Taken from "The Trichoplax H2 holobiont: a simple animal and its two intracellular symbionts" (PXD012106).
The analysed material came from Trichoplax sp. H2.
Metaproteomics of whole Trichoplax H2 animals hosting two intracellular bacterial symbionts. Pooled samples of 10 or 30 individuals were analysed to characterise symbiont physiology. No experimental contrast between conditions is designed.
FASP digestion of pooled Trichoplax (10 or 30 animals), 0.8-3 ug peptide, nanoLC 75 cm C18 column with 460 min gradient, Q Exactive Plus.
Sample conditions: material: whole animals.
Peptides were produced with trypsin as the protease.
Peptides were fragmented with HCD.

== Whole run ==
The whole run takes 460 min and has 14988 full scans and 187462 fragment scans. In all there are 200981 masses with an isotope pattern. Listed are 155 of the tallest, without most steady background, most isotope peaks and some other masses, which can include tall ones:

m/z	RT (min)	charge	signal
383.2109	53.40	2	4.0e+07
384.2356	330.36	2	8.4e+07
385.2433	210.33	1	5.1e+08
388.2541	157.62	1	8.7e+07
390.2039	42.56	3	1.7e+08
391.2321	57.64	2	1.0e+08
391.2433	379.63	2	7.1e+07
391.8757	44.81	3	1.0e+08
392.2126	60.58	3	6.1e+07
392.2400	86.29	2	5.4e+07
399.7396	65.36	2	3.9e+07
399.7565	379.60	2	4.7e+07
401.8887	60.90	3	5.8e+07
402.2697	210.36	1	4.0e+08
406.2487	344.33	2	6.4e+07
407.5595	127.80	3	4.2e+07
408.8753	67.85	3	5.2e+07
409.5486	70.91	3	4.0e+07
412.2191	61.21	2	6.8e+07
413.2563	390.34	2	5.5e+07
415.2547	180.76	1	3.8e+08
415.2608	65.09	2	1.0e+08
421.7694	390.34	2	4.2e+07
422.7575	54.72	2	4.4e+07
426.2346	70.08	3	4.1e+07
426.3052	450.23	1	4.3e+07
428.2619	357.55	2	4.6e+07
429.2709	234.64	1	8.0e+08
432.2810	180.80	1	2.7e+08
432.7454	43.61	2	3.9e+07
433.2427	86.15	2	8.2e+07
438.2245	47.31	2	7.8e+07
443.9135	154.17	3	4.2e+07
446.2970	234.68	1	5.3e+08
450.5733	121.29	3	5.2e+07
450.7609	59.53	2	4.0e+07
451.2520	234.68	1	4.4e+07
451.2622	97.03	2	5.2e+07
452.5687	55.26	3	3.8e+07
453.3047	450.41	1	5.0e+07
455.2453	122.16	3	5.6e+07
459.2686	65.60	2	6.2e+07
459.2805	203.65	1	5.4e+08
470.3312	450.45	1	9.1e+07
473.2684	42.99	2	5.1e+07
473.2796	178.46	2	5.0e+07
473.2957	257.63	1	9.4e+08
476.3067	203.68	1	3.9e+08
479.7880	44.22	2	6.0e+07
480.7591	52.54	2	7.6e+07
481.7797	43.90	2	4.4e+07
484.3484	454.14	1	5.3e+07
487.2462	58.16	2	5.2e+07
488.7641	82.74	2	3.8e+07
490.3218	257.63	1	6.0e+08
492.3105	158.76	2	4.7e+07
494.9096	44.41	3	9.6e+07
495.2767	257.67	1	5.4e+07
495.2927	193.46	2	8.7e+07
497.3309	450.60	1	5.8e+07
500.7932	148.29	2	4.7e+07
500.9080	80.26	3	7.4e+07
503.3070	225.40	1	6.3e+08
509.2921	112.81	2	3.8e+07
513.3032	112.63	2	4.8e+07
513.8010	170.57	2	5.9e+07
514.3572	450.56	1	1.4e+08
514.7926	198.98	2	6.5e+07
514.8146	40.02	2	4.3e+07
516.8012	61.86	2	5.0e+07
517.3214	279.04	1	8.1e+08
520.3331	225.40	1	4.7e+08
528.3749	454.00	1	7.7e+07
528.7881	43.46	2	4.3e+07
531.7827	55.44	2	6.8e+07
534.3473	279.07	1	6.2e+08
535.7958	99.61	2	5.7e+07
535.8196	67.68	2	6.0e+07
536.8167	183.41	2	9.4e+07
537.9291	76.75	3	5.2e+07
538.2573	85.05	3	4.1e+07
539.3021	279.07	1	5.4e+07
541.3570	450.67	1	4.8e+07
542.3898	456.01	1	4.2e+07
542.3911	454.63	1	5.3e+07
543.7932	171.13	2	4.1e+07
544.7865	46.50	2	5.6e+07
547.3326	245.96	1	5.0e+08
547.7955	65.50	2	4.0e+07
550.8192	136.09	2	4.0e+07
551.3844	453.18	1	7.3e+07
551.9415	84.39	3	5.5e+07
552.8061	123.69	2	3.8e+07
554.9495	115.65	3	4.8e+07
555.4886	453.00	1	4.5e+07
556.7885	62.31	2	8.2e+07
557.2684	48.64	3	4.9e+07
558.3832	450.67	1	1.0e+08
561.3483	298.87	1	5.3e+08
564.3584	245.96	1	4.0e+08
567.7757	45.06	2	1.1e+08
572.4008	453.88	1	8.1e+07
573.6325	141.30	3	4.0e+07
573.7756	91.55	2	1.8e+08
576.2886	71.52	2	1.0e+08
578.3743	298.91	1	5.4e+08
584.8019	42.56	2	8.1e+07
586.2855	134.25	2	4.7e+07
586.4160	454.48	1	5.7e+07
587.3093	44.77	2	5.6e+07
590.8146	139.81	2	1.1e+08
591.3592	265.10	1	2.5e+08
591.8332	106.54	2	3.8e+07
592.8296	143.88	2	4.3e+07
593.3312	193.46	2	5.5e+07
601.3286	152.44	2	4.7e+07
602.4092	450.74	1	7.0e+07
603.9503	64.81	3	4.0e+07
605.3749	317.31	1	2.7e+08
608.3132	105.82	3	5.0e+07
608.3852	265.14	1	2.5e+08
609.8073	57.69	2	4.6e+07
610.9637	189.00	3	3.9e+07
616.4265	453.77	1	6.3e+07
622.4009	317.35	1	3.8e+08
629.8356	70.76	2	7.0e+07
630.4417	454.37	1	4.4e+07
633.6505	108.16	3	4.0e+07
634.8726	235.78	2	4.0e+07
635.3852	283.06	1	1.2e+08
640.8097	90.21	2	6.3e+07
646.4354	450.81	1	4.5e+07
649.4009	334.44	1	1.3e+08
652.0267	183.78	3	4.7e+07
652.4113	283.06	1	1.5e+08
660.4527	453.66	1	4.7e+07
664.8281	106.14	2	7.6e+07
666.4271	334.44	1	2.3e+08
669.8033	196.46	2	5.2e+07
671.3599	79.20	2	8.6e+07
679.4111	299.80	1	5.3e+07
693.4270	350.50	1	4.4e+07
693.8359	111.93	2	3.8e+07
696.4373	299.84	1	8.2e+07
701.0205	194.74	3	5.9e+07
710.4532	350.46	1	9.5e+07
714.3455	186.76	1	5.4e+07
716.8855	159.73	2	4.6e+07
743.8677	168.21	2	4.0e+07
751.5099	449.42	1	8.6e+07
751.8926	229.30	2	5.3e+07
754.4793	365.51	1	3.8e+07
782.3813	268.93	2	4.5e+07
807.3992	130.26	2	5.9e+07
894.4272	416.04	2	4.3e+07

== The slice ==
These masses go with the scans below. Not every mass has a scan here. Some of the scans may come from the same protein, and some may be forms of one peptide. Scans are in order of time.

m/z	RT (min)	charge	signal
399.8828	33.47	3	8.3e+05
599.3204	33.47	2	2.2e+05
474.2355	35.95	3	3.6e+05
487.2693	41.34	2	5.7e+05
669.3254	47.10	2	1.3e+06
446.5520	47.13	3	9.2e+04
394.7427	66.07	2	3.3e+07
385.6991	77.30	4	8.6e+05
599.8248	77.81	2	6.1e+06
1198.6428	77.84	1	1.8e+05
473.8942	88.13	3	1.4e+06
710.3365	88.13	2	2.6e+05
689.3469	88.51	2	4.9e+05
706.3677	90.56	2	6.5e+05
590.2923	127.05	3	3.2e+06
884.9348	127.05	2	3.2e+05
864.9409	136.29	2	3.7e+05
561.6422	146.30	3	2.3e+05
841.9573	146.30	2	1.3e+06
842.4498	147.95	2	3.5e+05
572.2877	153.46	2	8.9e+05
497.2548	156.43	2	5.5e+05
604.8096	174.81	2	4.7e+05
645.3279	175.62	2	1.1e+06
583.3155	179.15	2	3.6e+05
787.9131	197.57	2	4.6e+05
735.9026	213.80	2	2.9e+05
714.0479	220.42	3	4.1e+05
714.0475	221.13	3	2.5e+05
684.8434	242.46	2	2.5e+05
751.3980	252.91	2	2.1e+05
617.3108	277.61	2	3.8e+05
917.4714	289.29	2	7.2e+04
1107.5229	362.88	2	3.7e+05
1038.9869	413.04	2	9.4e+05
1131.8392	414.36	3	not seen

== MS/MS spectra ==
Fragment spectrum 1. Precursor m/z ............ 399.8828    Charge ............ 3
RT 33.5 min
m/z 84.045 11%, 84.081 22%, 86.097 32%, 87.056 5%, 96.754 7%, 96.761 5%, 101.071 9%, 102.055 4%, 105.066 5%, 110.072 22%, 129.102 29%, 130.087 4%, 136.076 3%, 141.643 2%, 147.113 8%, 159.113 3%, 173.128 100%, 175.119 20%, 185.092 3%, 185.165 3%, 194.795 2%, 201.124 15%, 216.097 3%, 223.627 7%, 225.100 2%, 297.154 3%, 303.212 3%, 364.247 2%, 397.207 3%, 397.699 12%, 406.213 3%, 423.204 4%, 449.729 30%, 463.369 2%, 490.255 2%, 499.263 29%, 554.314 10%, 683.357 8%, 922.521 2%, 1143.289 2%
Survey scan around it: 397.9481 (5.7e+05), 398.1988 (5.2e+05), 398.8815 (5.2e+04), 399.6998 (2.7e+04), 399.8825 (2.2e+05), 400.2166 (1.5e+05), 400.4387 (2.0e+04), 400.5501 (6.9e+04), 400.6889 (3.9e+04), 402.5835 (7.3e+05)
Candidates, best first:
#1 SLVSQEHNKR: 99%
From: Arf-GAP domain-containing protein (TRIADDRAFT_55214, B3RUA5, Trichoplax adhaerens)
Matched peaks: imm E-H2O = 84.045 | imm K-NH3 = 84.081 | imm L/I = 86.097 | imm N = 87.056 | imm Q = 101.071 | imm E = 102.055 | imm H = 110.072 | a2 = 173.128 | y1 = 175.119 | b2 = 201.124 | int SQ = 216.097 | y2 = 303.212 | y6-H2O²⁺ = 397.207 | y6-NH3²⁺ = 397.699 | y6²⁺ = 406.213 | y7²⁺ = 449.729 | y8-H2O²⁺ = 490.255 | y8²⁺ = 499.263 | y4 = 554.314 | y5 = 683.357

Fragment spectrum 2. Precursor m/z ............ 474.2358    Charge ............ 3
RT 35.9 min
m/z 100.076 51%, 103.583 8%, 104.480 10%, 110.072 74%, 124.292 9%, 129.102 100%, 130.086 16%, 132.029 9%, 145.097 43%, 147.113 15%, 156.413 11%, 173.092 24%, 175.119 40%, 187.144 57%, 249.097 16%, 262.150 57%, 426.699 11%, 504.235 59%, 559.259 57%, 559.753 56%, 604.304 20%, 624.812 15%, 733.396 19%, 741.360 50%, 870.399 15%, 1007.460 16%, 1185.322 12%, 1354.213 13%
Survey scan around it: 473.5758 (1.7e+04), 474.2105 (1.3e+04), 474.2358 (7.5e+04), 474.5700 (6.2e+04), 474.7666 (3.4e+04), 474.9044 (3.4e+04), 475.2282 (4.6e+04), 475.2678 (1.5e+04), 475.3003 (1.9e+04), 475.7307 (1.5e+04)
Candidates, best first: no reliable match

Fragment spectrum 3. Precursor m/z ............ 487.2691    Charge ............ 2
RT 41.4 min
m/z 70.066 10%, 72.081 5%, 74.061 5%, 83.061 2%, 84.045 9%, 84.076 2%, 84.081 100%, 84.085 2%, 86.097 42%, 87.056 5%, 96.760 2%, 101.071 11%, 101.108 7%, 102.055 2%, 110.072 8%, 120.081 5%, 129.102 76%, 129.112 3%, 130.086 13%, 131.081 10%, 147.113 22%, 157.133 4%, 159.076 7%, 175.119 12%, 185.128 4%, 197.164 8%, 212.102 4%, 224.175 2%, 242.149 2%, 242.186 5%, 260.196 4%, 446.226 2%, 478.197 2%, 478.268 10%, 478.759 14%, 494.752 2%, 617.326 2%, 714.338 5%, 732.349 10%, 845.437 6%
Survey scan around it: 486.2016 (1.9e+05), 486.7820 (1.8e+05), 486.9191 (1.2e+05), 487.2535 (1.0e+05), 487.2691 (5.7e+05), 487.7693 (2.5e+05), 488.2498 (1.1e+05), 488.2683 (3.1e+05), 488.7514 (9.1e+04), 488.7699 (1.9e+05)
Candidates, best first:
#1 KLDENNLK: 99%
From: Arf-GAP domain-containing protein (TRIADDRAFT_55214, B3RUA5, Trichoplax adhaerens)
Matched peaks: imm E-H2O = 84.045 | imm K-NH3 = 84.081 | imm L/I = 86.097 | imm N = 87.056 | a1 = 101.108 | imm E = 102.055 | y1-H2O = 129.102 | y1-NH3 = 130.086 | y1 = 147.113 | b2-H2O = 224.175 | b2 = 242.186 | y2 = 260.196 | precursor-H2O²⁺ = 478.268 | precursor-NH3²⁺ = 478.759 | y5 = 617.326 | b6 = 714.338 | y6 = 732.349 | y7 = 845.437

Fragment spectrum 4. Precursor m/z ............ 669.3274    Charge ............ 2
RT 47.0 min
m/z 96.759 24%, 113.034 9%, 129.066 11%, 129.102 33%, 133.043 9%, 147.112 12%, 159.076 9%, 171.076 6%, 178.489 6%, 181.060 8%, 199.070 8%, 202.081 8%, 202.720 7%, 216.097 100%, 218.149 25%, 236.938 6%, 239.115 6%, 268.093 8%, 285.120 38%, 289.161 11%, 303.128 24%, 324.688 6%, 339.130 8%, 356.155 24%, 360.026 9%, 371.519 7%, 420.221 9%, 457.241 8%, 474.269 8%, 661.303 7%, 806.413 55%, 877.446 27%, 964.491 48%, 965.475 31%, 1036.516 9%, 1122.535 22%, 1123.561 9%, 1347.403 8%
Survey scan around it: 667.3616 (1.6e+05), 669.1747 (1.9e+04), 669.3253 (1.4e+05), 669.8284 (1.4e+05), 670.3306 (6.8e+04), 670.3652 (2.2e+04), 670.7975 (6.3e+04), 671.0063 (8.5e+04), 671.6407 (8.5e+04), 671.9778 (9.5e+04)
Candidates, best first:
#1 TNSASAGFQQQAK: 99%
From: Arf-GAP domain-containing protein (TRIADDRAFT_55214, B3RUA5, Trichoplax adhaerens)
Matched peaks: int AG = 129.066 | y1-H2O = 129.102 | y1 = 147.112 | int SA = 159.076 | b2-NH3 = 199.070 | int NS = 202.081 | b2 = 216.097 | y2 = 218.149 | b3-H2O = 285.120 | b3 = 303.128 | b4-H2O = 356.155 | y4-NH3 = 457.241 | y4 = 474.269 | y7 = 806.413 | y8 = 877.446 | y9 = 964.491 | y11 = 1122.535

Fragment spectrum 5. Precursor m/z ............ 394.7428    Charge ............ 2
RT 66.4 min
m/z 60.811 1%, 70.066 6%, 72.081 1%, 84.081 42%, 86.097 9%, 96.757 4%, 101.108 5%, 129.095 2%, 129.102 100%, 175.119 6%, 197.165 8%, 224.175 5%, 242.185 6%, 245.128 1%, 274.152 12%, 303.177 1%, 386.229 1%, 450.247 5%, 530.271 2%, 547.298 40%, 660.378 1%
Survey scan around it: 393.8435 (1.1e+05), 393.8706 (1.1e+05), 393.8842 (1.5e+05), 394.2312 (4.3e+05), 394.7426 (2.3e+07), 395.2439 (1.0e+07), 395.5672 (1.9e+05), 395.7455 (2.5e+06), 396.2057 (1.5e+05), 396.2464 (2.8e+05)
Candidates, best first: no reliable match

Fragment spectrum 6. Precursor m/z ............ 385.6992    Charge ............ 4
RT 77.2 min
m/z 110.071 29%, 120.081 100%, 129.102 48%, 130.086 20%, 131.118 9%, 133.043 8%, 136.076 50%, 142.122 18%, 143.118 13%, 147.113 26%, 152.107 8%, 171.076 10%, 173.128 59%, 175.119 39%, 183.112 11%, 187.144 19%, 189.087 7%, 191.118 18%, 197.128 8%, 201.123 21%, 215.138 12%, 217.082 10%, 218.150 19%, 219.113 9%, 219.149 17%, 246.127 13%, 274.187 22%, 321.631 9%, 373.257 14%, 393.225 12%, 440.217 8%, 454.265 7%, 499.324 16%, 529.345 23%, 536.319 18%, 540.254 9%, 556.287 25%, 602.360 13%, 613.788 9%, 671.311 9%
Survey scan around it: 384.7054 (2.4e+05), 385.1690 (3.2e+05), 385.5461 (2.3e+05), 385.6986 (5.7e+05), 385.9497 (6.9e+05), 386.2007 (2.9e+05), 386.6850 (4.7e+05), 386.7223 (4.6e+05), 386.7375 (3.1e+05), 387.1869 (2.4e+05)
Candidates, best first:
#1 LTVFAEGC[Carbamidomethyl]HGHLAK: 90%
From: Electron transfer flavoprotein-ubiquinone oxidoreductase (TRIADDRAFT_56357, B3RXW8, Trichoplax adhaerens)
Matched peaks: imm H = 110.071 | imm F = 120.081 | y1-H2O = 129.102 | y1-NH3 = 130.086 | imm C(cam) = 133.043 | y1 = 147.113 | a2 = 187.144 | b2-H2O = 197.128 | y2-NH3 = 201.123 | b2 = 215.138 | y2 = 218.150 | y8²⁺ = 440.217 | y10²⁺ = 540.254 | y11²⁺ = 613.788

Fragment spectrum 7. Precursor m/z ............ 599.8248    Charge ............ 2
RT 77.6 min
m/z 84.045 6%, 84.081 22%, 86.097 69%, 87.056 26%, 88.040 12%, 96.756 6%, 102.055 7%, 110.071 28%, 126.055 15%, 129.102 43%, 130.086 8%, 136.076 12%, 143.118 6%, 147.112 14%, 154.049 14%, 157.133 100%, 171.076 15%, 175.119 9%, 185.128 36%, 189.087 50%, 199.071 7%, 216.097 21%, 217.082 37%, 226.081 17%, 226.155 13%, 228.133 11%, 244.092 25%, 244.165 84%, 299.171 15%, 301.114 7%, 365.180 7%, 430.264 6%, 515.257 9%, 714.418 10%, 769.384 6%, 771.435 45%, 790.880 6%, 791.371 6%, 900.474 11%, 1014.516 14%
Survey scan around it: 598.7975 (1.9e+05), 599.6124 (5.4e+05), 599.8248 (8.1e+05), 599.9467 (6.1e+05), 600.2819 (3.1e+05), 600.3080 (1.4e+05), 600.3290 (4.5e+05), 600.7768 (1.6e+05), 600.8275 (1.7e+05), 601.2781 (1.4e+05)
Candidates, best first:
#1 ALNEGGVQSVPK: 99%
From: Electron transfer flavoprotein-ubiquinone oxidoreductase (TRIADDRAFT_56357, B3RXW8, Trichoplax adhaerens)
Matched peaks: imm E-H2O = 84.045 | imm K-NH3 = 84.081 | imm L/I = 86.097 | imm N = 87.056 | imm E = 102.055 | y1-H2O = 129.102 | y1-NH3 = 130.086 | y1 = 147.112 | a2 = 157.133 | b2 = 185.128 | int QS = 216.097 | int NE-H2O = 226.081 | y2-H2O = 226.155 | int LN = 228.133 | int NE = 244.092 | y2 = 244.165 | b3 = 299.171 | int NEG = 301.114 | y4 = 430.264 | y7 = 714.418 | b8 = 769.384 | y8 = 771.435 | y9 = 900.474 | y10 = 1014.516

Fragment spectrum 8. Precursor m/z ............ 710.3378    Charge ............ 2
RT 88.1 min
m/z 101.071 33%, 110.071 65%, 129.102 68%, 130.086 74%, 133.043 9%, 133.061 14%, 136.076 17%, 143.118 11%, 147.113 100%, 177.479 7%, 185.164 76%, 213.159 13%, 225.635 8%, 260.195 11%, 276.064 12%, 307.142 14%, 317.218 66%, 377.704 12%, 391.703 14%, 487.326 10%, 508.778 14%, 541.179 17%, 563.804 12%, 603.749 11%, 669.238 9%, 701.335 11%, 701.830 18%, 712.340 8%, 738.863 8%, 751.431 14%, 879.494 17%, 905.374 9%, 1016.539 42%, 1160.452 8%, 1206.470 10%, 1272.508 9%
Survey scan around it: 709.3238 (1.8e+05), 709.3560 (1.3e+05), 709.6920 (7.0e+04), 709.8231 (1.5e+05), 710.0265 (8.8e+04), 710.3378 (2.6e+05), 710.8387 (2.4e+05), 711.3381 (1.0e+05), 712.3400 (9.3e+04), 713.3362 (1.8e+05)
Candidates, best first:
#1 DC[Carbamidomethyl]QHQTYGIGIK: 99%
From: Electron transfer flavoprotein-ubiquinone oxidoreductase (TRIADDRAFT_56357, B3RXW8, Trichoplax adhaerens)
Matched peaks: imm Q = 101.071 | imm H = 110.071 | y1-H2O = 129.102 | y1-NH3 = 130.086 | imm C(cam) = 133.043 | imm Y = 136.076 | y1 = 147.113 | y2 = 260.195 | b2 = 276.064 | y3 = 317.218 | y5 = 487.326 | y9²⁺ = 508.778 | b4 = 541.179 | y10-H2O²⁺ = 563.804 | b5 = 669.238 | precursor-H2O²⁺ = 701.335 | precursor-NH3²⁺ = 701.830 | y7 = 751.431 | y8 = 879.494 | y9 = 1016.539

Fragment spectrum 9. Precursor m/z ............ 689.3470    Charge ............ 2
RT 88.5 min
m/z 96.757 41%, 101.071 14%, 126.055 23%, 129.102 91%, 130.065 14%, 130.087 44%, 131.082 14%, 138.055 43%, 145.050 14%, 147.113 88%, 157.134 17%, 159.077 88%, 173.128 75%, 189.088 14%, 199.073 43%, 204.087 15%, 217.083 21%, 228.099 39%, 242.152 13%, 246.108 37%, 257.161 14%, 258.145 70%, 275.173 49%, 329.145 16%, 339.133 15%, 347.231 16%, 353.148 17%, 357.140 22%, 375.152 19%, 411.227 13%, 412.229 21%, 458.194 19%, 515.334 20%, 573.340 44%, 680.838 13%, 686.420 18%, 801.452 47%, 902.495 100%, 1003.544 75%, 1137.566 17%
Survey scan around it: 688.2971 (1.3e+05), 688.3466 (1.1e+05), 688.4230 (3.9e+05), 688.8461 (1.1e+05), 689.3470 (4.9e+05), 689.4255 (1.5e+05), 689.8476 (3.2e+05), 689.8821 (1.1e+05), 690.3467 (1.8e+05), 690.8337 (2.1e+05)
Candidates, best first:
#1 TGSETTDLNAIQK: 99%
From: K Homology domain-containing protein (TRIADDRAFT_60292, B3S7U0, Trichoplax adhaerens)
Matched peaks: imm Q = 101.071 | y1-H2O = 129.102 | y1-NH3 = 130.087 | a2 = 131.082 | y1 = 147.113 | b2 = 159.077 | int SE-CO = 189.088 | int SE-H2O = 199.073 | int SE = 217.083 | b3-H2O = 228.099 | int IQ = 242.152 | b3 = 246.108 | y2-H2O = 257.161 | y2-NH3 = 258.145 | y2 = 275.173 | b4-H2O = 357.140 | b4 = 375.152 | b5-H2O = 458.194 | y5 = 573.340 | precursor-NH3²⁺ = 680.838 | y6 = 686.420 | y7 = 801.452 | y8 = 902.495 | y9 = 1003.544

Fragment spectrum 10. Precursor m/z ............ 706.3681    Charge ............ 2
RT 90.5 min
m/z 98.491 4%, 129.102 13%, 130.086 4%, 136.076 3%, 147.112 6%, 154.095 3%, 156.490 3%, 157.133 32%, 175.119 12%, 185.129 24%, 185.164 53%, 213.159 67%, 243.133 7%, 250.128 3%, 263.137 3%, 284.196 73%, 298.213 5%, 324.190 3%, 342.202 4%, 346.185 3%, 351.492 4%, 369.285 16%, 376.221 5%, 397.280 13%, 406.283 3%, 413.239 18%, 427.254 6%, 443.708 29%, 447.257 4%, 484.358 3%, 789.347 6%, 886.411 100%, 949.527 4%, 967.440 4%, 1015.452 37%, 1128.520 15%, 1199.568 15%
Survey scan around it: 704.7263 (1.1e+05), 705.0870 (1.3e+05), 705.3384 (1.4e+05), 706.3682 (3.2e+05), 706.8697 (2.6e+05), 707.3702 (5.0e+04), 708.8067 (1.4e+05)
Candidates, best first:
#1 VLAIEPSNNQGNR: 99%
From: Arf-GAP domain-containing protein (TRIADDRAFT_55214, B3RUA5, Trichoplax adhaerens)
Matched peaks: int LA-CO = 157.133 | y1 = 175.119 | int LA = 185.129 | a2 = 185.164 | b2 = 213.159 | int IE = 243.133 | b3 = 284.196 | int LAI = 298.213 | y3 = 346.185 | a4 = 369.285 | b4 = 397.280 | int LAIE = 427.254 | y8²⁺ = 443.708 | y8 = 886.411 | y9 = 1015.452 | y11 = 1199.568

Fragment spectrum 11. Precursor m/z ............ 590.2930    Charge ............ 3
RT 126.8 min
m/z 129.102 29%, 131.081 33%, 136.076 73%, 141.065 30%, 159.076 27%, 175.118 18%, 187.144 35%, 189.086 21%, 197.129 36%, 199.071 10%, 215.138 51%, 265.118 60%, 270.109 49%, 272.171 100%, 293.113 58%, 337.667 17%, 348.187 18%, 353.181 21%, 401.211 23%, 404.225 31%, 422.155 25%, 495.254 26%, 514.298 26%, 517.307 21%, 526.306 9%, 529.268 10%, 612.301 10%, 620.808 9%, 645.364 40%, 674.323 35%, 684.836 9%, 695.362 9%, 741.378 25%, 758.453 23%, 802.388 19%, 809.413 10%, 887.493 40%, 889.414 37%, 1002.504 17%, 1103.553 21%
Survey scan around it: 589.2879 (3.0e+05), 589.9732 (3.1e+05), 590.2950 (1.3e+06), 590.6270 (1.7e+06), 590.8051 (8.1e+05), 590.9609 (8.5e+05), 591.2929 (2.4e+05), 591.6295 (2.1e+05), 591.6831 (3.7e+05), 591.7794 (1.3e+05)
Candidates, best first:
#1 ASEIGAHTLSGAC[Carbamidomethyl]LEPR: 99%
From: Electron transfer flavoprotein-ubiquinone oxidoreductase (TRIADDRAFT_56357, B3RXW8, Trichoplax adhaerens)
Matched peaks: a2 = 131.081 | b2-H2O = 141.065 | b2 = 159.076 | y1 = 175.118 | int TL-CO = 187.144 | int TL-H2O = 197.129 | int TL = 215.138 | b3-H2O = 270.109 | y2 = 272.171 | y5²⁺ = 337.667 | y3 = 401.211 | y4 = 514.298 | b6 = 529.268 | y11-NH3²⁺ = 612.301 | y11²⁺ = 620.808 | y5 = 674.323 | b14²⁺ = 684.836 | y14²⁺ = 741.378 | y7 = 802.388 | y8 = 889.414 | y9 = 1002.504 | y10 = 1103.553
Likely co-fragmented peptide: YEELQITAGR (2+, m/z 590.30): b2 = 293.113 | y4 = 404.225 | b3 = 422.155 | y5 = 517.307 | y6 = 645.364 | y7 = 758.453 | y8 = 887.493

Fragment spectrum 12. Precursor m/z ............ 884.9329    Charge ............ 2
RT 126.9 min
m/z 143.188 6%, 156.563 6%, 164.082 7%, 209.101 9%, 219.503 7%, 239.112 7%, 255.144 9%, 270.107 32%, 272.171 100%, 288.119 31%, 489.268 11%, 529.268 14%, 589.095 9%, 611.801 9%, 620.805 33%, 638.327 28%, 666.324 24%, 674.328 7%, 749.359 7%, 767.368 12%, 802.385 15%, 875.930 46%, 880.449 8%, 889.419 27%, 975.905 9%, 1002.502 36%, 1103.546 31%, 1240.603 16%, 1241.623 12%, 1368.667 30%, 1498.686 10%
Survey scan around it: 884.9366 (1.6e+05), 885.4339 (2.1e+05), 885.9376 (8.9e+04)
The same neutral mass as scan 11, at another charge and at about the same time. The peaks in common include that scan's b6, y2, y5, y7, y8, y9, y10 and y11²⁺.
Candidates, best first:
#1 ASEIGAHTLSGAC[Carbamidomethyl]LEPR: 99%
From: Electron transfer flavoprotein-ubiquinone oxidoreductase (TRIADDRAFT_56357, B3RXW8, Trichoplax adhaerens)
Matched peaks: int AH = 209.101 | int HT = 239.112 | y2-NH3 = 255.144 | b3-H2O = 270.107 | y2 = 272.171 | b3 = 288.119 | b6 = 529.268 | y11-H2O²⁺ = 611.801 | y11²⁺ = 620.805 | a7 = 638.327 | b7 = 666.324 | y5 = 674.328 | b15²⁺ = 749.359 | b8 = 767.368 | y7 = 802.385 | precursor-H2O²⁺ = 875.930 | b9 = 880.449 | y8 = 889.419 | y9 = 1002.502 | y10 = 1103.546 | y11 = 1240.603 | b14 = 1368.667

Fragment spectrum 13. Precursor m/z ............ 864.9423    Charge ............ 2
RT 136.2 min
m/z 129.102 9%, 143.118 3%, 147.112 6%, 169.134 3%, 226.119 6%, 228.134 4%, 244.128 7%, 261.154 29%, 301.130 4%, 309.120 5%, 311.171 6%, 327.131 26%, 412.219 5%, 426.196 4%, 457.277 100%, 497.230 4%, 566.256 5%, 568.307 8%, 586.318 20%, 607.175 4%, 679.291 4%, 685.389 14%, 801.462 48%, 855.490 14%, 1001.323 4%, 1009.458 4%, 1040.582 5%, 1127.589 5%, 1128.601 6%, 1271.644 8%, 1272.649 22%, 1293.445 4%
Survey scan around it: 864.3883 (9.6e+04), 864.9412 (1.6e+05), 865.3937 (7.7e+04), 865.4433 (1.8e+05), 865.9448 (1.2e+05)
Candidates, best first:
#1 EGTGLGSSGQGIVEPVNK: 99%
From: G-patch domain-containing protein (TRIADDRAFT_9582, B3RRT2, Trichoplax adhaerens)
Matched peaks: y1-H2O = 129.102 | y1 = 147.112 | int GLG = 228.134 | y2-NH3 = 244.128 | y2 = 261.154 | int PVN = 311.171 | b4-H2O = 327.131 | y4 = 457.277 | b6-H2O = 497.230 | y5-H2O = 568.307 | y5 = 586.318 | y6 = 685.389 | y8 = 855.490 | y10 = 1040.582 | y11 = 1127.589 | y11 isotope = 1128.601 | y13 = 1271.644

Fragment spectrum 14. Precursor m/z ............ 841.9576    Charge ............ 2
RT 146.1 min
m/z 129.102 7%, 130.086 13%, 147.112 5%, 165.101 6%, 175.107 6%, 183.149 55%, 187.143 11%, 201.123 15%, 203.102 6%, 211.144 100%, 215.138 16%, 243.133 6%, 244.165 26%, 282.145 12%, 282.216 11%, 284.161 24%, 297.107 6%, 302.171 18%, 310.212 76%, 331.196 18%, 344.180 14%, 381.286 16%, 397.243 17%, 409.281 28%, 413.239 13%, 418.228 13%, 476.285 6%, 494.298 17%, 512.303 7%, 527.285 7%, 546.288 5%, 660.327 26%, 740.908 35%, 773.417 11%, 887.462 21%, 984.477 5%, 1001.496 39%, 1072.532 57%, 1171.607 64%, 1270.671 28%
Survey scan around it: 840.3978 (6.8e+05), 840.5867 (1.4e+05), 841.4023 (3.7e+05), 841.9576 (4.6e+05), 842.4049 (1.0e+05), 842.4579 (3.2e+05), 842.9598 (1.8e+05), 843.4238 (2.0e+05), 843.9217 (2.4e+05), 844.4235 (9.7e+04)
Candidates, best first:
#1 TTPLVVANNINQSSPK: 99%
From: Arf-GAP domain-containing protein (TRIADDRAFT_55214, B3RUA5, Trichoplax adhaerens)
Matched peaks: y1-H2O = 129.102 | y1-NH3 = 130.086 | y1 = 147.112 | a2 = 175.107 | int PL-CO = 183.149 | b2 = 203.102 | int PL = 211.144 | y2 = 244.165 | b3-H2O = 282.145 | int PLV = 310.212 | y3 = 331.196 | int PLVV = 409.281 | b4 = 413.239 | y4 = 418.228 | b5-H2O = 494.298 | b5 = 512.303 | y5 = 546.288 | y6 = 660.327 | y14²⁺ = 740.908 | y7 = 773.417 | y8 = 887.462 | y9-NH3 = 984.477 | y9 = 1001.496 | y10 = 1072.532 | y11 = 1171.607 | y12 = 1270.671

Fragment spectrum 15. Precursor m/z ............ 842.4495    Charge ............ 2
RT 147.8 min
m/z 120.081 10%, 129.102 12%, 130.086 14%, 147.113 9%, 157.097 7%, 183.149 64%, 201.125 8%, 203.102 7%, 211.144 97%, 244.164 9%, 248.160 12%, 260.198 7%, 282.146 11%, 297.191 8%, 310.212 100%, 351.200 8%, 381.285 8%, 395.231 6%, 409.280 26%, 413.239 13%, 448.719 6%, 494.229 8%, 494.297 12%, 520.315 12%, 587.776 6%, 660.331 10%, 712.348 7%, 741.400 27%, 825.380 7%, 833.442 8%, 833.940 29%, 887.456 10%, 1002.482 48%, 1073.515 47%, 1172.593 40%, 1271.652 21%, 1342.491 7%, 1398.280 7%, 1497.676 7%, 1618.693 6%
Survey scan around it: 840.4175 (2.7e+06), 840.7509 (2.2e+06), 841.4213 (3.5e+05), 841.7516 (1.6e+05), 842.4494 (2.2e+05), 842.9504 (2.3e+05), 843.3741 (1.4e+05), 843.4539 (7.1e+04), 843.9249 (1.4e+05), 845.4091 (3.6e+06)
Relative to scan 14, this peptide measures about 0.98 Da heavier. The peaks in common include scan 14's b2, b4, y1, y2, y6 and y8. Shifted by that mass, divided by the ion's charge: scan 14's y9 to 1002.482, y10 to 1073.515, y11 to 1172.593, y12 to 1271.652, y14²⁺ to 741.400.
Candidates, best first:
#1 TTPLVVAN[Deamidated]NINQSSPK: 95%
From: Arf-GAP domain-containing protein (TRIADDRAFT_55214, B3RUA5, Trichoplax adhaerens)
Matched peaks: y1-H2O = 129.102 | y1-NH3 = 130.086 | y1 = 147.113 | int PL-CO = 183.149 | b2 = 203.102 | int PL = 211.144 | y2 = 244.164 | b3-H2O = 282.146 | int PLV = 310.212 | b4-H2O = 395.231 | int PLVV = 409.280 | b4 = 413.239 | b5-H2O = 494.297 | y6 = 660.331 | y14²⁺ = 741.400 | precursor-H2O²⁺ = 833.442 | precursor-NH3²⁺ = 833.940 | y8 = 887.456 | y9 = 1002.482 | y10 = 1073.515 | y11 = 1172.593 | y12 = 1271.652

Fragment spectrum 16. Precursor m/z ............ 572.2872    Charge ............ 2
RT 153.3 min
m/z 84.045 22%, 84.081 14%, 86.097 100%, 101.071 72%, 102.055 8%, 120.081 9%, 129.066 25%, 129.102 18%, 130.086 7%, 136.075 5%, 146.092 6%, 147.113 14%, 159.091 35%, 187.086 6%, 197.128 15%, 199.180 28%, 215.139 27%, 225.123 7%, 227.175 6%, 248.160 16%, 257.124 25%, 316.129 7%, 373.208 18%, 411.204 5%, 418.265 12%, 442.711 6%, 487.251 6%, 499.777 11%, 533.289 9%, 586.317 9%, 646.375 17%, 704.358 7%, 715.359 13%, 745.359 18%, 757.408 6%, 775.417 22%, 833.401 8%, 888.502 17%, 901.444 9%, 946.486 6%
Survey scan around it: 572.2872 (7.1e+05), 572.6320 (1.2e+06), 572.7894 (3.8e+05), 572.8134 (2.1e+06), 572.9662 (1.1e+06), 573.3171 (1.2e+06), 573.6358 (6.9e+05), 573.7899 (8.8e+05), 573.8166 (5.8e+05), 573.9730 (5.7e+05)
Candidates, best first:
#1 ELWEVNPEK: 99%
From: Electron transfer flavoprotein-ubiquinone oxidoreductase (TRIADDRAFT_56357, B3RXW8, Trichoplax adhaerens)
Matched peaks: imm E-H2O = 84.045 | imm K-NH3 = 84.081 | imm L/I = 86.097 | a1 = 102.055 | y1-H2O = 129.102 | y1-NH3 = 130.086 | y1 = 147.113 | imm W = 159.091 | a2 = 215.139 | b2-H2O = 225.123 | y3 = 373.208 | b3-H2O = 411.204 | y7-NH3²⁺ = 442.711 | y4 = 487.251 | y5 = 586.317 | y6 = 715.359 | y7 = 901.444
Likely co-fragmented peptide: GAQLELDGITK (2+, m/z 572.81): b2 = 129.066 | y2 = 248.160 | b3 = 257.124 | y4 = 418.265 | y5 = 533.289 | y6 = 646.375 | y7 = 775.417 | y8 = 888.502

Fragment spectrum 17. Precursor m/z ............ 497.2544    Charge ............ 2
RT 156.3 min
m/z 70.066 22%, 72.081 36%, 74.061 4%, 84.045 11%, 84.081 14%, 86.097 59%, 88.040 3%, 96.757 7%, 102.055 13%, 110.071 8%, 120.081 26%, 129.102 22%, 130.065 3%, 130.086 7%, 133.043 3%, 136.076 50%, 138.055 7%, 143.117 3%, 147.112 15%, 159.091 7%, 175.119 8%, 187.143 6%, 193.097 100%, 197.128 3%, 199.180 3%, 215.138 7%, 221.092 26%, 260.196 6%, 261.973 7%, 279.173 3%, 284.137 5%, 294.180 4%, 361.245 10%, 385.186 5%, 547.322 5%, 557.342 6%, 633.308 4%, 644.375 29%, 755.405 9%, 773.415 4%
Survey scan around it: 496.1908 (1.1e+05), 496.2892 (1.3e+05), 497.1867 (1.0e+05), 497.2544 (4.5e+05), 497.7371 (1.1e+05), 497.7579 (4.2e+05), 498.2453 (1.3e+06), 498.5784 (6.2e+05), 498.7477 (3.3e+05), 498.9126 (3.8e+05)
Candidates, best first:
#1 GYEPWTLK: 99%
From: Electron transfer flavoprotein-ubiquinone oxidoreductase (TRIADDRAFT_56357, B3RXW8, Trichoplax adhaerens)
Matched peaks: imm P = 70.066 | imm T = 74.061 | imm E-H2O = 84.045 | imm K-NH3 = 84.081 | imm L/I = 86.097 | imm E = 102.055 | y1-H2O = 129.102 | y1-NH3 = 130.086 | imm Y = 136.076 | y1 = 147.112 | imm W = 159.091 | int TL-CO = 187.143 | a2 = 193.097 | int TL-H2O = 197.128 | int TL = 215.138 | b2 = 221.092 | y2 = 260.196 | int PW = 284.137 | y3 = 361.245 | int PWT = 385.186 | y4 = 547.322 | y5 = 644.375 | y6-H2O = 755.405 | y6 = 773.415

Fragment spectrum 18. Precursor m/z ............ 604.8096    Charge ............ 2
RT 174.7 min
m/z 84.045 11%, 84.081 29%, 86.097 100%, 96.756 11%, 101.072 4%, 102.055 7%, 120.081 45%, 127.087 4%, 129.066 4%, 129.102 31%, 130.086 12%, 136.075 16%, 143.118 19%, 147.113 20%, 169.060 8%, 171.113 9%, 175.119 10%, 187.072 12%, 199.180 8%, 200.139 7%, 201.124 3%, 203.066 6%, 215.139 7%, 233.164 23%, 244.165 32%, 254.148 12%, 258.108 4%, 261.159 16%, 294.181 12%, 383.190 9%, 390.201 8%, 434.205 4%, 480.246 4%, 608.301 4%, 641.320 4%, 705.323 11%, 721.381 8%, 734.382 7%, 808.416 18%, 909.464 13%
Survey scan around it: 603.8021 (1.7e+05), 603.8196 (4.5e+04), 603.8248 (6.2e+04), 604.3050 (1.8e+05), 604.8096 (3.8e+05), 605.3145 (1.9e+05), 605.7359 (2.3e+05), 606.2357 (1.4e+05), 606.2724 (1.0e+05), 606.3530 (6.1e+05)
Candidates, best first:
#1 EGITSLQADFK: 99%
From: polyribonucleotide nucleotidyltransferase (TRIADDRAFT_57060, B3S0I5, Trichoplax adhaerens)
Matched peaks: imm E-H2O = 84.045 | imm K-NH3 = 84.081 | imm L/I = 86.097 | imm Q = 101.072 | a1 = 102.055 | imm F = 120.081 | y1-H2O = 129.102 | y1-NH3 = 130.086 | int GI-CO = 143.118 | y1 = 147.113 | b2-H2O = 169.060 | int GI = 171.113 | b2 = 187.072 | int SL = 201.124 | int IT = 215.139 | y2 = 294.181 | b4-H2O = 383.190 | y4 = 480.246 | y5 = 608.301 | y6 = 721.381 | y7 = 808.416 | y8 = 909.464

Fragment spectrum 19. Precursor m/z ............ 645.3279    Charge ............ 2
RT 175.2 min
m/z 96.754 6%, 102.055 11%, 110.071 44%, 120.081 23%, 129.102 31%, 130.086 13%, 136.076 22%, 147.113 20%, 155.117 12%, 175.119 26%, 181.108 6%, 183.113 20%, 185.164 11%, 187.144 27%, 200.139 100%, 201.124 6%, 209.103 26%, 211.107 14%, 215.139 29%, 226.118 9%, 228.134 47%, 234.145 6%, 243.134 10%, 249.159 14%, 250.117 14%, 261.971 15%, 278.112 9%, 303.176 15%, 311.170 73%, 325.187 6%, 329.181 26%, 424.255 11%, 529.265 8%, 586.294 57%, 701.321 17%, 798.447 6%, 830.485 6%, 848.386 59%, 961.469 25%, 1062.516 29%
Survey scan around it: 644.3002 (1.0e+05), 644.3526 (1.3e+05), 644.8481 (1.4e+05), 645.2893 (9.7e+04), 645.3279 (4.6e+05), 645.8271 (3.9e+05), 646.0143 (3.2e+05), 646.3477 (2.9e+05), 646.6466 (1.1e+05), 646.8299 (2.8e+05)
Candidates, best first:
#1 NLTIFDGPEQR: 99%
From: Electron transfer flavoprotein-ubiquinone oxidoreductase (TRIADDRAFT_56357, B3RXW8, Trichoplax adhaerens)
Matched peaks: imm E = 102.055 | imm F = 120.081 | y1 = 175.119 | int LT-CO = 187.144 | a2 = 200.139 | b2-NH3 = 211.107 | int LT = 215.139 | b2 = 228.134 | y2 = 303.176 | b3-H2O = 311.170 | b3 = 329.181 | b4-H2O = 424.255 | y4 = 529.265 | y5 = 586.294 | y6 = 701.321 | y7 = 848.386 | y8 = 961.469 | y9 = 1062.516

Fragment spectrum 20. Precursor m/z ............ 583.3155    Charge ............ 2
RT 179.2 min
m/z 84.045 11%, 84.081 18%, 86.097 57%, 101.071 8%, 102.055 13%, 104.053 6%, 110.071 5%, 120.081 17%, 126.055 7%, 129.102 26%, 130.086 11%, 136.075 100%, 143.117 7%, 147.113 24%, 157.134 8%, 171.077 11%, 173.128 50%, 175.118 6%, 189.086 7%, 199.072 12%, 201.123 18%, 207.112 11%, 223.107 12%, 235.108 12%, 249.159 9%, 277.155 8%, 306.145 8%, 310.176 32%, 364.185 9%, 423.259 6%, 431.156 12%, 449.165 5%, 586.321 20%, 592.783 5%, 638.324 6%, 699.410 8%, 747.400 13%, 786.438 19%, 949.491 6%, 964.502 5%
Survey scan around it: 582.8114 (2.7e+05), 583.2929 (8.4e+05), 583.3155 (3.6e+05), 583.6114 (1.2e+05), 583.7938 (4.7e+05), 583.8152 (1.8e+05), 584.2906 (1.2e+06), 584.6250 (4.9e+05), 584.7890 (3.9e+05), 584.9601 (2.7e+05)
Candidates, best first:
#1 YAAISGLDSLR: 40%
From: Arf-GAP domain-containing protein (TRIADDRAFT_55214, B3RUA5, Trichoplax adhaerens), if the peptide is right
Matched peaks: imm L/I = 86.097 | imm Y = 136.075 | y1 = 175.118 | a2 = 207.112 | b2 = 235.108 | b3 = 306.145 | y5-NH3 = 586.321 | y7 = 747.400

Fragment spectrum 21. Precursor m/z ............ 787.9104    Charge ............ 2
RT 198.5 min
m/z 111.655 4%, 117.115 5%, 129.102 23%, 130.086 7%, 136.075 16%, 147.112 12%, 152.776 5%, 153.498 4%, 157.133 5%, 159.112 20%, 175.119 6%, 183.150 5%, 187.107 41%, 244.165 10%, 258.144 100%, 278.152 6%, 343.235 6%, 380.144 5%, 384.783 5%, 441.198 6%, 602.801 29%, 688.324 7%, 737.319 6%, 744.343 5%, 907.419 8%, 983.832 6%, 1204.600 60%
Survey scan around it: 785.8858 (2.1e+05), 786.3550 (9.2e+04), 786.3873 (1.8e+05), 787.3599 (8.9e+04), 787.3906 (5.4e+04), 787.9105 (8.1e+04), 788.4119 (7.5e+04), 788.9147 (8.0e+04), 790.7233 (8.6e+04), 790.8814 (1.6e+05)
Candidates, best first: unassigned

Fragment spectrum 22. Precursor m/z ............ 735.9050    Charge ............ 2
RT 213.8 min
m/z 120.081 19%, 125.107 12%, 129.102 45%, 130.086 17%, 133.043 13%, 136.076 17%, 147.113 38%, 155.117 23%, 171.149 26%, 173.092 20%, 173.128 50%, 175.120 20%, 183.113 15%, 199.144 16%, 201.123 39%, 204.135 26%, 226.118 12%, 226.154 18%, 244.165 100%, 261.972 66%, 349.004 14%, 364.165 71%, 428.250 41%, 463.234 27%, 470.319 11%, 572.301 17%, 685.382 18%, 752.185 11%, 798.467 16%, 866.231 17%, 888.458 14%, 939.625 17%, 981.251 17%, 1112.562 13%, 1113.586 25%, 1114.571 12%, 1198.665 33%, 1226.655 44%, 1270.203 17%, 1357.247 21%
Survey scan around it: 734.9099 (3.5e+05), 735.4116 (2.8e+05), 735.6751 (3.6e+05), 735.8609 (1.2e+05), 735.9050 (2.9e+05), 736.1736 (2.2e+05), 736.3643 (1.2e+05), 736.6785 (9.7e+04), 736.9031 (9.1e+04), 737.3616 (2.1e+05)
Candidates, best first:
#1 TAIC[Carbamidomethyl]NLILGSPPSK: 85%
From: K Homology domain-containing protein (TRIADDRAFT_60292, B3S7U0, Trichoplax adhaerens)
Matched peaks: y1-H2O = 129.102 | y1-NH3 = 130.086 | imm C(cam) = 133.043 | y1 = 147.113 | b2 = 173.092 | y4 = 428.250 | y6 = 572.301 | y7 = 685.382 | y8 = 798.467

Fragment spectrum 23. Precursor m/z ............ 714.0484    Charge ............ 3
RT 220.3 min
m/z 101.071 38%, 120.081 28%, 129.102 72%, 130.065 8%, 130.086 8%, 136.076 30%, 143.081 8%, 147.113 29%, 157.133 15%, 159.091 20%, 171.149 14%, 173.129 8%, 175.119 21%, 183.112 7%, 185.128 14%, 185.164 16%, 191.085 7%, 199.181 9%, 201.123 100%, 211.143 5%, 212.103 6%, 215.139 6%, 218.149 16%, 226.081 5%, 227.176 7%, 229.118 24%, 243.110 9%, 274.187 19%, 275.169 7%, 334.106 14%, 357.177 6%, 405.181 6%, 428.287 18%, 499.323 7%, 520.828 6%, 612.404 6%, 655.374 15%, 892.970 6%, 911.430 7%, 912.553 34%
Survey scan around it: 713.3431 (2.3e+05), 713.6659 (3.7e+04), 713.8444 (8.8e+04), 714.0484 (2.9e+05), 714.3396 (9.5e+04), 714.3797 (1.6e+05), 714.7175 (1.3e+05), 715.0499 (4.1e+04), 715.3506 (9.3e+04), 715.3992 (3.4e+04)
Candidates, best first:
#1 DLQNQADSEVKPLSQLVGAK: 90%
From: Arf-GAP domain-containing protein (TRIADDRAFT_55214, B3RUA5, Trichoplax adhaerens)
Matched peaks: imm Q = 101.071 | y1-H2O = 129.102 | y1-NH3 = 130.086 | y1 = 147.113 | a2 = 201.123 | y2 = 218.149 | b2 = 229.118 | y3 = 275.169 | b3 = 357.177 | y10²⁺ = 520.828 | y9 = 912.553

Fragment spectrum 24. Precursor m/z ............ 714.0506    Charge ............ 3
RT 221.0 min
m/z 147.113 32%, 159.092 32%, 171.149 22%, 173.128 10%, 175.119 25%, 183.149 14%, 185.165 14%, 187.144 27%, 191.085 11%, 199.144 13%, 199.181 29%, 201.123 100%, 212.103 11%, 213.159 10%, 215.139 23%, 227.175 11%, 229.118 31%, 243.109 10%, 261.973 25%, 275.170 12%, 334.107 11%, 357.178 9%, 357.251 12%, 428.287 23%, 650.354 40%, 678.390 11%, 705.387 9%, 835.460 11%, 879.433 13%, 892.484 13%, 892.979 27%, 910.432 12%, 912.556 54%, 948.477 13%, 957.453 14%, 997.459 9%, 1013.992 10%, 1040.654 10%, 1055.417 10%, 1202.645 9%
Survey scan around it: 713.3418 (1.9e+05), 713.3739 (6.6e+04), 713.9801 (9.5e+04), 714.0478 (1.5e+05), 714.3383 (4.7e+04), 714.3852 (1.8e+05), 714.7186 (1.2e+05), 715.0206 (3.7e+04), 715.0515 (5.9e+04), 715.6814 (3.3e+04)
The same precursor as scan 23. Recurring here: scan 23's b2, b3, y1, y3 and y9.
Candidates, best first:
#1 DLQNQADSEVKPLSQLVGAK: 90%
From: Arf-GAP domain-containing protein (TRIADDRAFT_55214, B3RUA5, Trichoplax adhaerens)
Matched peaks: y1 = 147.113 | a2 = 201.123 | b2 = 229.118 | y3 = 275.170 | b3 = 357.178 | y13²⁺ = 678.390 | y16²⁺ = 835.460 | y17²⁺ = 892.484 | y17²⁺ isotope = 892.979 | y9 = 912.556 | y10 = 1040.654

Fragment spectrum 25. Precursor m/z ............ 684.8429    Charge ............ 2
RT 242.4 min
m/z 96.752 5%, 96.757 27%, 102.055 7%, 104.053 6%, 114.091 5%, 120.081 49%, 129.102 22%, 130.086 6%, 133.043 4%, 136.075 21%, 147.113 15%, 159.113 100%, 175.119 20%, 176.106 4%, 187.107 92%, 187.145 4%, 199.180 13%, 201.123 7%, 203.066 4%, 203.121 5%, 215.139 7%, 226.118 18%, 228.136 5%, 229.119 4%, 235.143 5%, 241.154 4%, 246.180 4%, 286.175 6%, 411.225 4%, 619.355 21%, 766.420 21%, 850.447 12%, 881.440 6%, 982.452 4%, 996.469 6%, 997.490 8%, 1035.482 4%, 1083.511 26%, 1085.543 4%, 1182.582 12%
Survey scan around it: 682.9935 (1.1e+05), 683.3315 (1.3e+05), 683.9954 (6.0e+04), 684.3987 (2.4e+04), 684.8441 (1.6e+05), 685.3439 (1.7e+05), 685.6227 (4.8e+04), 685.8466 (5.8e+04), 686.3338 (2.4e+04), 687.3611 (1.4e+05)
Candidates, best first:
#1 SVVSDDFPFTVR: 99%
From: polyribonucleotide nucleotidyltransferase (TRIADDRAFT_57060, B3S0I5, Trichoplax adhaerens)
Matched peaks: imm F = 120.081 | a2 = 159.113 | y1 = 175.119 | b2 = 187.107 | int TV = 201.123 | int SD = 203.066 | b3 = 286.175 | y5 = 619.355 | y6 = 766.420 | y7 = 881.440 | y8 = 996.469 | y9 = 1083.511 | y10 = 1182.582

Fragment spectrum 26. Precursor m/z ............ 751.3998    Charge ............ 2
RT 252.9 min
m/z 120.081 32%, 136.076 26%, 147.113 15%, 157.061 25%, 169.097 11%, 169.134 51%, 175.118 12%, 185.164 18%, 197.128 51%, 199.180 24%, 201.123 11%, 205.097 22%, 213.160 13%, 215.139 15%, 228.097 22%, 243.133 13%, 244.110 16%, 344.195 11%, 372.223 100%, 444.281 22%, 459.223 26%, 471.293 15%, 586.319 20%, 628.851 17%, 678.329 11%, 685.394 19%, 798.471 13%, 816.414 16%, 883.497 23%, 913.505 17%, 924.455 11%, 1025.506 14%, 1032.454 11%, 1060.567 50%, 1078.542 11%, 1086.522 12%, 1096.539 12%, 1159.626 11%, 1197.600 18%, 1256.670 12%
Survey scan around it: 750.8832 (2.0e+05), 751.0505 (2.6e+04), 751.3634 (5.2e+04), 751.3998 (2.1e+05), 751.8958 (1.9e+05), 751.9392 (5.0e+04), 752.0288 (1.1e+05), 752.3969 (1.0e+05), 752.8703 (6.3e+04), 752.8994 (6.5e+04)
Candidates, best first:
#1 SSAPVFDIVDVPAGK: 99%
From: polyribonucleotide nucleotidyltransferase (TRIADDRAFT_57060, B3S0I5, Trichoplax adhaerens)
Matched peaks: imm F = 120.081 | y1 = 147.113 | b2-H2O = 157.061 | int AP = 169.097 | int PV-CO = 169.134 | int IV-CO = 185.164 | int PV = 197.128 | int IV = 213.160 | b3-H2O = 228.097 | int PVF = 344.195 | y4 = 372.223 | int PVFD = 459.223 | y5 = 471.293 | y6 = 586.319 | y12²⁺ = 628.851 | y7 = 685.394 | y8 = 798.471 | y9 = 913.505 | y10 = 1060.567 | y11 = 1159.626

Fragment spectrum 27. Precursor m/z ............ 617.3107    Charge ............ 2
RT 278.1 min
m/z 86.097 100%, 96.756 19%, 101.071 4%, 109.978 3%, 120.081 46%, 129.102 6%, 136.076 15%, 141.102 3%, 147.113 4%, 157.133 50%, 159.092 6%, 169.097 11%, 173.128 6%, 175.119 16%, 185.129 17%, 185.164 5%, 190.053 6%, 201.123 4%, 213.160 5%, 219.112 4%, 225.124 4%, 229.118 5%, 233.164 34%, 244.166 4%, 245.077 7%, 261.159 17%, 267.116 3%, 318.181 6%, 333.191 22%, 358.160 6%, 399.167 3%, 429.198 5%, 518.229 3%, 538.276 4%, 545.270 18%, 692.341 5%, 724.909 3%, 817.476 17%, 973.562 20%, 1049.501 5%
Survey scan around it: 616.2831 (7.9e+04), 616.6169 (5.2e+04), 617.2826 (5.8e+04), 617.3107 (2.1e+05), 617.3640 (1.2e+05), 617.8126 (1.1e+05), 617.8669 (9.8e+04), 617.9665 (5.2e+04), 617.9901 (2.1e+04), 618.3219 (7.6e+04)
Candidates, best first:
#1 ALDELFPDWK: 99%
From: Electron transfer flavoprotein-ubiquinone oxidoreductase (TRIADDRAFT_56357, B3RXW8, Trichoplax adhaerens)
Matched peaks: imm L/I = 86.097 | imm F = 120.081 | y1-H2O = 129.102 | y1 = 147.113 | a2 = 157.133 | imm W = 159.092 | b2 = 185.129 | int LD-CO = 201.123 | int LD = 229.118 | int LF-CO = 233.164 | int DE = 245.077 | int LF = 261.159 | y2 = 333.191 | int LDE = 358.160 | int PDW = 399.167 | b4 = 429.198 | y4 = 545.270 | y5 = 692.341 | y8 = 1049.501

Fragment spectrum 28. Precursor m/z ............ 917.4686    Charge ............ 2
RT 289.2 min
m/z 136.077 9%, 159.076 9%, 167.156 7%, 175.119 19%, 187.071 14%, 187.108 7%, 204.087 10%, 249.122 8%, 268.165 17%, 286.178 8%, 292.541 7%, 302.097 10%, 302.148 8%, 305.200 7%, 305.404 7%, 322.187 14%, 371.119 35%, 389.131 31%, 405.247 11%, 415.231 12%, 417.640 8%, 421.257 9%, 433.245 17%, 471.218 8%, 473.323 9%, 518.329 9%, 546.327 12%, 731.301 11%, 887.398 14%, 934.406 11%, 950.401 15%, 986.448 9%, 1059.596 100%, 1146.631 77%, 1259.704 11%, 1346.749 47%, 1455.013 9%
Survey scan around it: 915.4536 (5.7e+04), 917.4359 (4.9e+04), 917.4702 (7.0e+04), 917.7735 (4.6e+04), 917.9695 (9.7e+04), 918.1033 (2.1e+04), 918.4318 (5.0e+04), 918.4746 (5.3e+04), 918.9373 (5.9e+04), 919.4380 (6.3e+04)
Candidates, best first:
#1 DADSVSLSPQQTLAVFR: 99%
From: CNNM transmembrane domain-containing protein (TRIADDRAFT_1604, B3SBX0, Trichoplax adhaerens)
Matched peaks: a2 = 159.076 | y1 = 175.119 | b2 = 187.071 | int SV = 187.108 | int TLA-H2O = 268.165 | int TLA = 286.178 | b3 = 302.097 | y2 = 322.187 | b4-H2O = 371.119 | b4 = 389.131 | y3 = 421.257 | y9 = 1059.596 | y10 = 1146.631 | y11 = 1259.704 | y12 = 1346.749

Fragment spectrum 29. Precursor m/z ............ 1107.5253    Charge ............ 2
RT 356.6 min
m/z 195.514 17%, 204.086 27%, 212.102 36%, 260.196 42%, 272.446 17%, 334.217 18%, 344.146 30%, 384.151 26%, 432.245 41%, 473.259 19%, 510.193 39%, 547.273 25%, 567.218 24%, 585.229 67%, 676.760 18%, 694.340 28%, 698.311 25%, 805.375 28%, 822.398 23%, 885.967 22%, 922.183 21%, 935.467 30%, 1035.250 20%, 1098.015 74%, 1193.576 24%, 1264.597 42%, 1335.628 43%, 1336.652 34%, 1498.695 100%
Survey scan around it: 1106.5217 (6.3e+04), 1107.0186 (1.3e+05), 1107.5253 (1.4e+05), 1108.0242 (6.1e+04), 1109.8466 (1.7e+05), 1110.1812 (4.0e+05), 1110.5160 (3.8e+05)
Candidates, best first: no reliable match

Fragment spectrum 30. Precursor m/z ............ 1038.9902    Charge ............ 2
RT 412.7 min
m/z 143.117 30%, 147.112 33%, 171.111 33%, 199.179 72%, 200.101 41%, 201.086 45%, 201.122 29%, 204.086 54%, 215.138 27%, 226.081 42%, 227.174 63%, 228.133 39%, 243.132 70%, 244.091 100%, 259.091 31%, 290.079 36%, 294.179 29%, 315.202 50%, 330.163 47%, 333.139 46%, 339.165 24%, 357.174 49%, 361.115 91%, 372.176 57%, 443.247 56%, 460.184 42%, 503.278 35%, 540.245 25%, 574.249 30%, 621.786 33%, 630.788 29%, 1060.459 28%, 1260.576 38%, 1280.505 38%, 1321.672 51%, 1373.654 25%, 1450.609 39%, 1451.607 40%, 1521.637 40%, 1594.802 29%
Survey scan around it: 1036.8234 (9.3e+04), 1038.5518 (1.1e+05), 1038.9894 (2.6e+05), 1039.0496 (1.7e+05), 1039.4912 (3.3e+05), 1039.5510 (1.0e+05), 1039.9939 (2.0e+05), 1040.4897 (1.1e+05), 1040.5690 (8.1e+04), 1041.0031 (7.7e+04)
Candidates, best first:
#1 ILTDIAGIEDYFGEMDFK: 90%
From: polyribonucleotide nucleotidyltransferase (TRIADDRAFT_57060, B3S0I5, Trichoplax adhaerens)
Matched peaks: y1 = 147.112 | a2 = 199.179 | b2 = 227.174 | y2 = 294.179 | int LTD = 330.163 | int DIAG = 357.174 | b4 = 443.247 | y4 = 540.245 | y10 = 1280.505 | y12 = 1450.609 | y12 isotope = 1451.607 | y13 = 1521.637
Likely co-fragmented peptide: C[Carbamidomethyl]EAVKDELDSILEELNEA (2+, m/z 1038.99): b2 = 290.079 | y3 = 333.139 | b3 = 361.115 | b4 = 460.184 | b9 = 1060.459 | b11 = 1260.576 | b12 = 1373.654

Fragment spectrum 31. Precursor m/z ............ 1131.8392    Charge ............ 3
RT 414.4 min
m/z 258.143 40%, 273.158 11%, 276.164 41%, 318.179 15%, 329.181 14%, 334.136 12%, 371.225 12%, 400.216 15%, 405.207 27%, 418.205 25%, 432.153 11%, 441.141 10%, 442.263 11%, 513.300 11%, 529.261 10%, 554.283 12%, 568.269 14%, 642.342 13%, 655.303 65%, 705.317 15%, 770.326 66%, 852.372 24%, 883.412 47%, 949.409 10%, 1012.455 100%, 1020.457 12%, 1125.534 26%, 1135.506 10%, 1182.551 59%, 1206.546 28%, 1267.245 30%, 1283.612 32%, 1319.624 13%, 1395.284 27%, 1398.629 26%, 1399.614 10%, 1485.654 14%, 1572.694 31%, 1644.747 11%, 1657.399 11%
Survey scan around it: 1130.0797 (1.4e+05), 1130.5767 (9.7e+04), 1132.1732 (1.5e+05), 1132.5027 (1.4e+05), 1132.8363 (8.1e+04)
Candidates, best first:
#1 SGIIAAEC[Carbamidomethyl]AFDAIANDMASSDTGIEIDSYETR: 99%
From: Electron transfer flavoprotein-ubiquinone oxidoreductase (TRIADDRAFT_56357, B3RXW8, Trichoplax adhaerens)
Matched peaks: b3 = 258.143 | y2 = 276.164 | int AFD = 334.136 | b4 = 371.225 | y3 = 405.207 | int AAEC[Carbamidomethyl] = 432.153 | b5 = 442.263 | b6 = 513.300 | y4 = 568.269 | b7 = 642.342 | y5 = 655.303 | y6 = 770.326 | y7 = 883.412 | y8 = 1012.455 | y9 = 1125.534 | b11 = 1135.506 | y10 = 1182.551 | b12 = 1206.546 | y11 = 1283.612 | b13 = 1319.624 | y12 = 1398.629 | y13 = 1485.654 | y14 = 1572.694

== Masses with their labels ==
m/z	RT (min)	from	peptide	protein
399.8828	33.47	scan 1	SLVSQEHNKR	Arf-GAP domain-containing protein (B3RUA5)
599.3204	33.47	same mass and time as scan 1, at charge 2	SLVSQEHNKR	Arf-GAP domain-containing protein (B3RUA5)
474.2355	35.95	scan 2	unlabelled	-
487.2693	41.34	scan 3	KLDENNLK	Arf-GAP domain-containing protein (B3RUA5)
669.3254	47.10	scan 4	TNSASAGFQQQAK	Arf-GAP domain-containing protein (B3RUA5)
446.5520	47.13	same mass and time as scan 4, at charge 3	TNSASAGFQQQAK	Arf-GAP domain-containing protein (B3RUA5)
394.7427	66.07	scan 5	unlabelled	-
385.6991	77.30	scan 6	LTVFAEGC[Carbamidomethyl]HGHLAK	Electron transfer flavoprotein-ubiquinone oxidoreductase (B3RXW8)
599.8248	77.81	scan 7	ALNEGGVQSVPK	Electron transfer flavoprotein-ubiquinone oxidoreductase (B3RXW8)
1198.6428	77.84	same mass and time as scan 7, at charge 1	ALNEGGVQSVPK	Electron transfer flavoprotein-ubiquinone oxidoreductase (B3RXW8)
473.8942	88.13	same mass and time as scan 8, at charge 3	DC[Carbamidomethyl]QHQTYGIGIK	Electron transfer flavoprotein-ubiquinone oxidoreductase (B3RXW8)
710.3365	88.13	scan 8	DC[Carbamidomethyl]QHQTYGIGIK	Electron transfer flavoprotein-ubiquinone oxidoreductase (B3RXW8)
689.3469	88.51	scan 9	TGSETTDLNAIQK	K Homology domain-containing protein (B3S7U0)
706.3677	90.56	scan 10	VLAIEPSNNQGNR	Arf-GAP domain-containing protein (B3RUA5)
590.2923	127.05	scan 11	ASEIGAHTLSGAC[Carbamidomethyl]LEPR	Electron transfer flavoprotein-ubiquinone oxidoreductase (B3RXW8)
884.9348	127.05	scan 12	ASEIGAHTLSGAC[Carbamidomethyl]LEPR	Electron transfer flavoprotein-ubiquinone oxidoreductase (B3RXW8)
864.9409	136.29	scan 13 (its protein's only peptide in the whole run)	EGTGLGSSGQGIVEPVNK	G-patch domain-containing protein (B3RRT2) (rests on one peptide)
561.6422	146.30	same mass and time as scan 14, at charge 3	TTPLVVANNINQSSPK	Arf-GAP domain-containing protein (B3RUA5)
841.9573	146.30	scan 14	TTPLVVANNINQSSPK	Arf-GAP domain-containing protein (B3RUA5)
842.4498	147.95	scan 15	TTPLVVAN[Deamidated]NINQSSPK	Arf-GAP domain-containing protein (B3RUA5)
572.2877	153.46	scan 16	ELWEVNPEK	Electron transfer flavoprotein-ubiquinone oxidoreductase (B3RXW8)
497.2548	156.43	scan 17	GYEPWTLK	Electron transfer flavoprotein-ubiquinone oxidoreductase (B3RXW8)
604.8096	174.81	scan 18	EGITSLQADFK	polyribonucleotide nucleotidyltransferase (B3S0I5)
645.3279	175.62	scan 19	NLTIFDGPEQR	Electron transfer flavoprotein-ubiquinone oxidoreductase (B3RXW8)
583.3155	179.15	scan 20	YAAISGLDSLR (only a guess)	Arf-GAP domain-containing protein (B3RUA5), if the peptide is right
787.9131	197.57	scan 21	unlabelled	-
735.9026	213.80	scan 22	TAIC[Carbamidomethyl]NLILGSPPSK	K Homology domain-containing protein (B3S7U0)
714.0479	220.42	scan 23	DLQNQADSEVKPLSQLVGAK	Arf-GAP domain-containing protein (B3RUA5)
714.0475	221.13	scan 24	DLQNQADSEVKPLSQLVGAK	Arf-GAP domain-containing protein (B3RUA5)
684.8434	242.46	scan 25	SVVSDDFPFTVR	polyribonucleotide nucleotidyltransferase (B3S0I5)
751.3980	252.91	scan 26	SSAPVFDIVDVPAGK	polyribonucleotide nucleotidyltransferase (B3S0I5)
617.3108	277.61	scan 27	ALDELFPDWK	Electron transfer flavoprotein-ubiquinone oxidoreductase (B3RXW8)
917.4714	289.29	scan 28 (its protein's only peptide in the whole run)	DADSVSLSPQQTLAVFR	CNNM transmembrane domain-containing protein (B3SBX0) (rests on one peptide)
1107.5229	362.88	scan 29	unlabelled	-
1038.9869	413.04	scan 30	ILTDIAGIEDYFGEMDFK	polyribonucleotide nucleotidyltransferase (B3S0I5)
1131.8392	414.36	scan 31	SGIIAAEC[Carbamidomethyl]AFDAIANDMASSDTGIEIDSYETR	Electron transfer flavoprotein-ubiquinone oxidoreductase (B3RXW8)

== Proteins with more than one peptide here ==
- Scans 1, 3, 4, 10, 14, 15, 23 and 24: 6 peptides of Arf-GAP domain-containing protein (TRIADDRAFT_55214, B3RUA5, Trichoplax adhaerens). These scans cover residues 7-14, 18-27, 138-173, 660-672 and 808-820 of its 856 residues. Scan 20 may belong here too.
- Scans 6, 7, 8, 11, 12, 16, 17, 19, 27 and 31: 9 peptides of Electron transfer flavoprotein-ubiquinone oxidoreductase (TRIADDRAFT_56357, B3RXW8, Trichoplax adhaerens). These scans cover residues 102-128, 237-250, 261-281, 361-372, 402-433, 474-481 and 543-553 of its 610 residues.
- Scans 9 and 22: 2 peptides of K Homology domain-containing protein (TRIADDRAFT_60292, B3S7U0, Trichoplax adhaerens). These scans cover residues 107-119 and 210-223 of its 239 residues.
- Scans 18, 25, 26 and 30: 4 peptides of polyribonucleotide nucleotidyltransferase (TRIADDRAFT_57060, B3S0I5, Trichoplax adhaerens). These scans cover residues 405-416, 473-490, 496-506 and 546-560 of its 741 residues.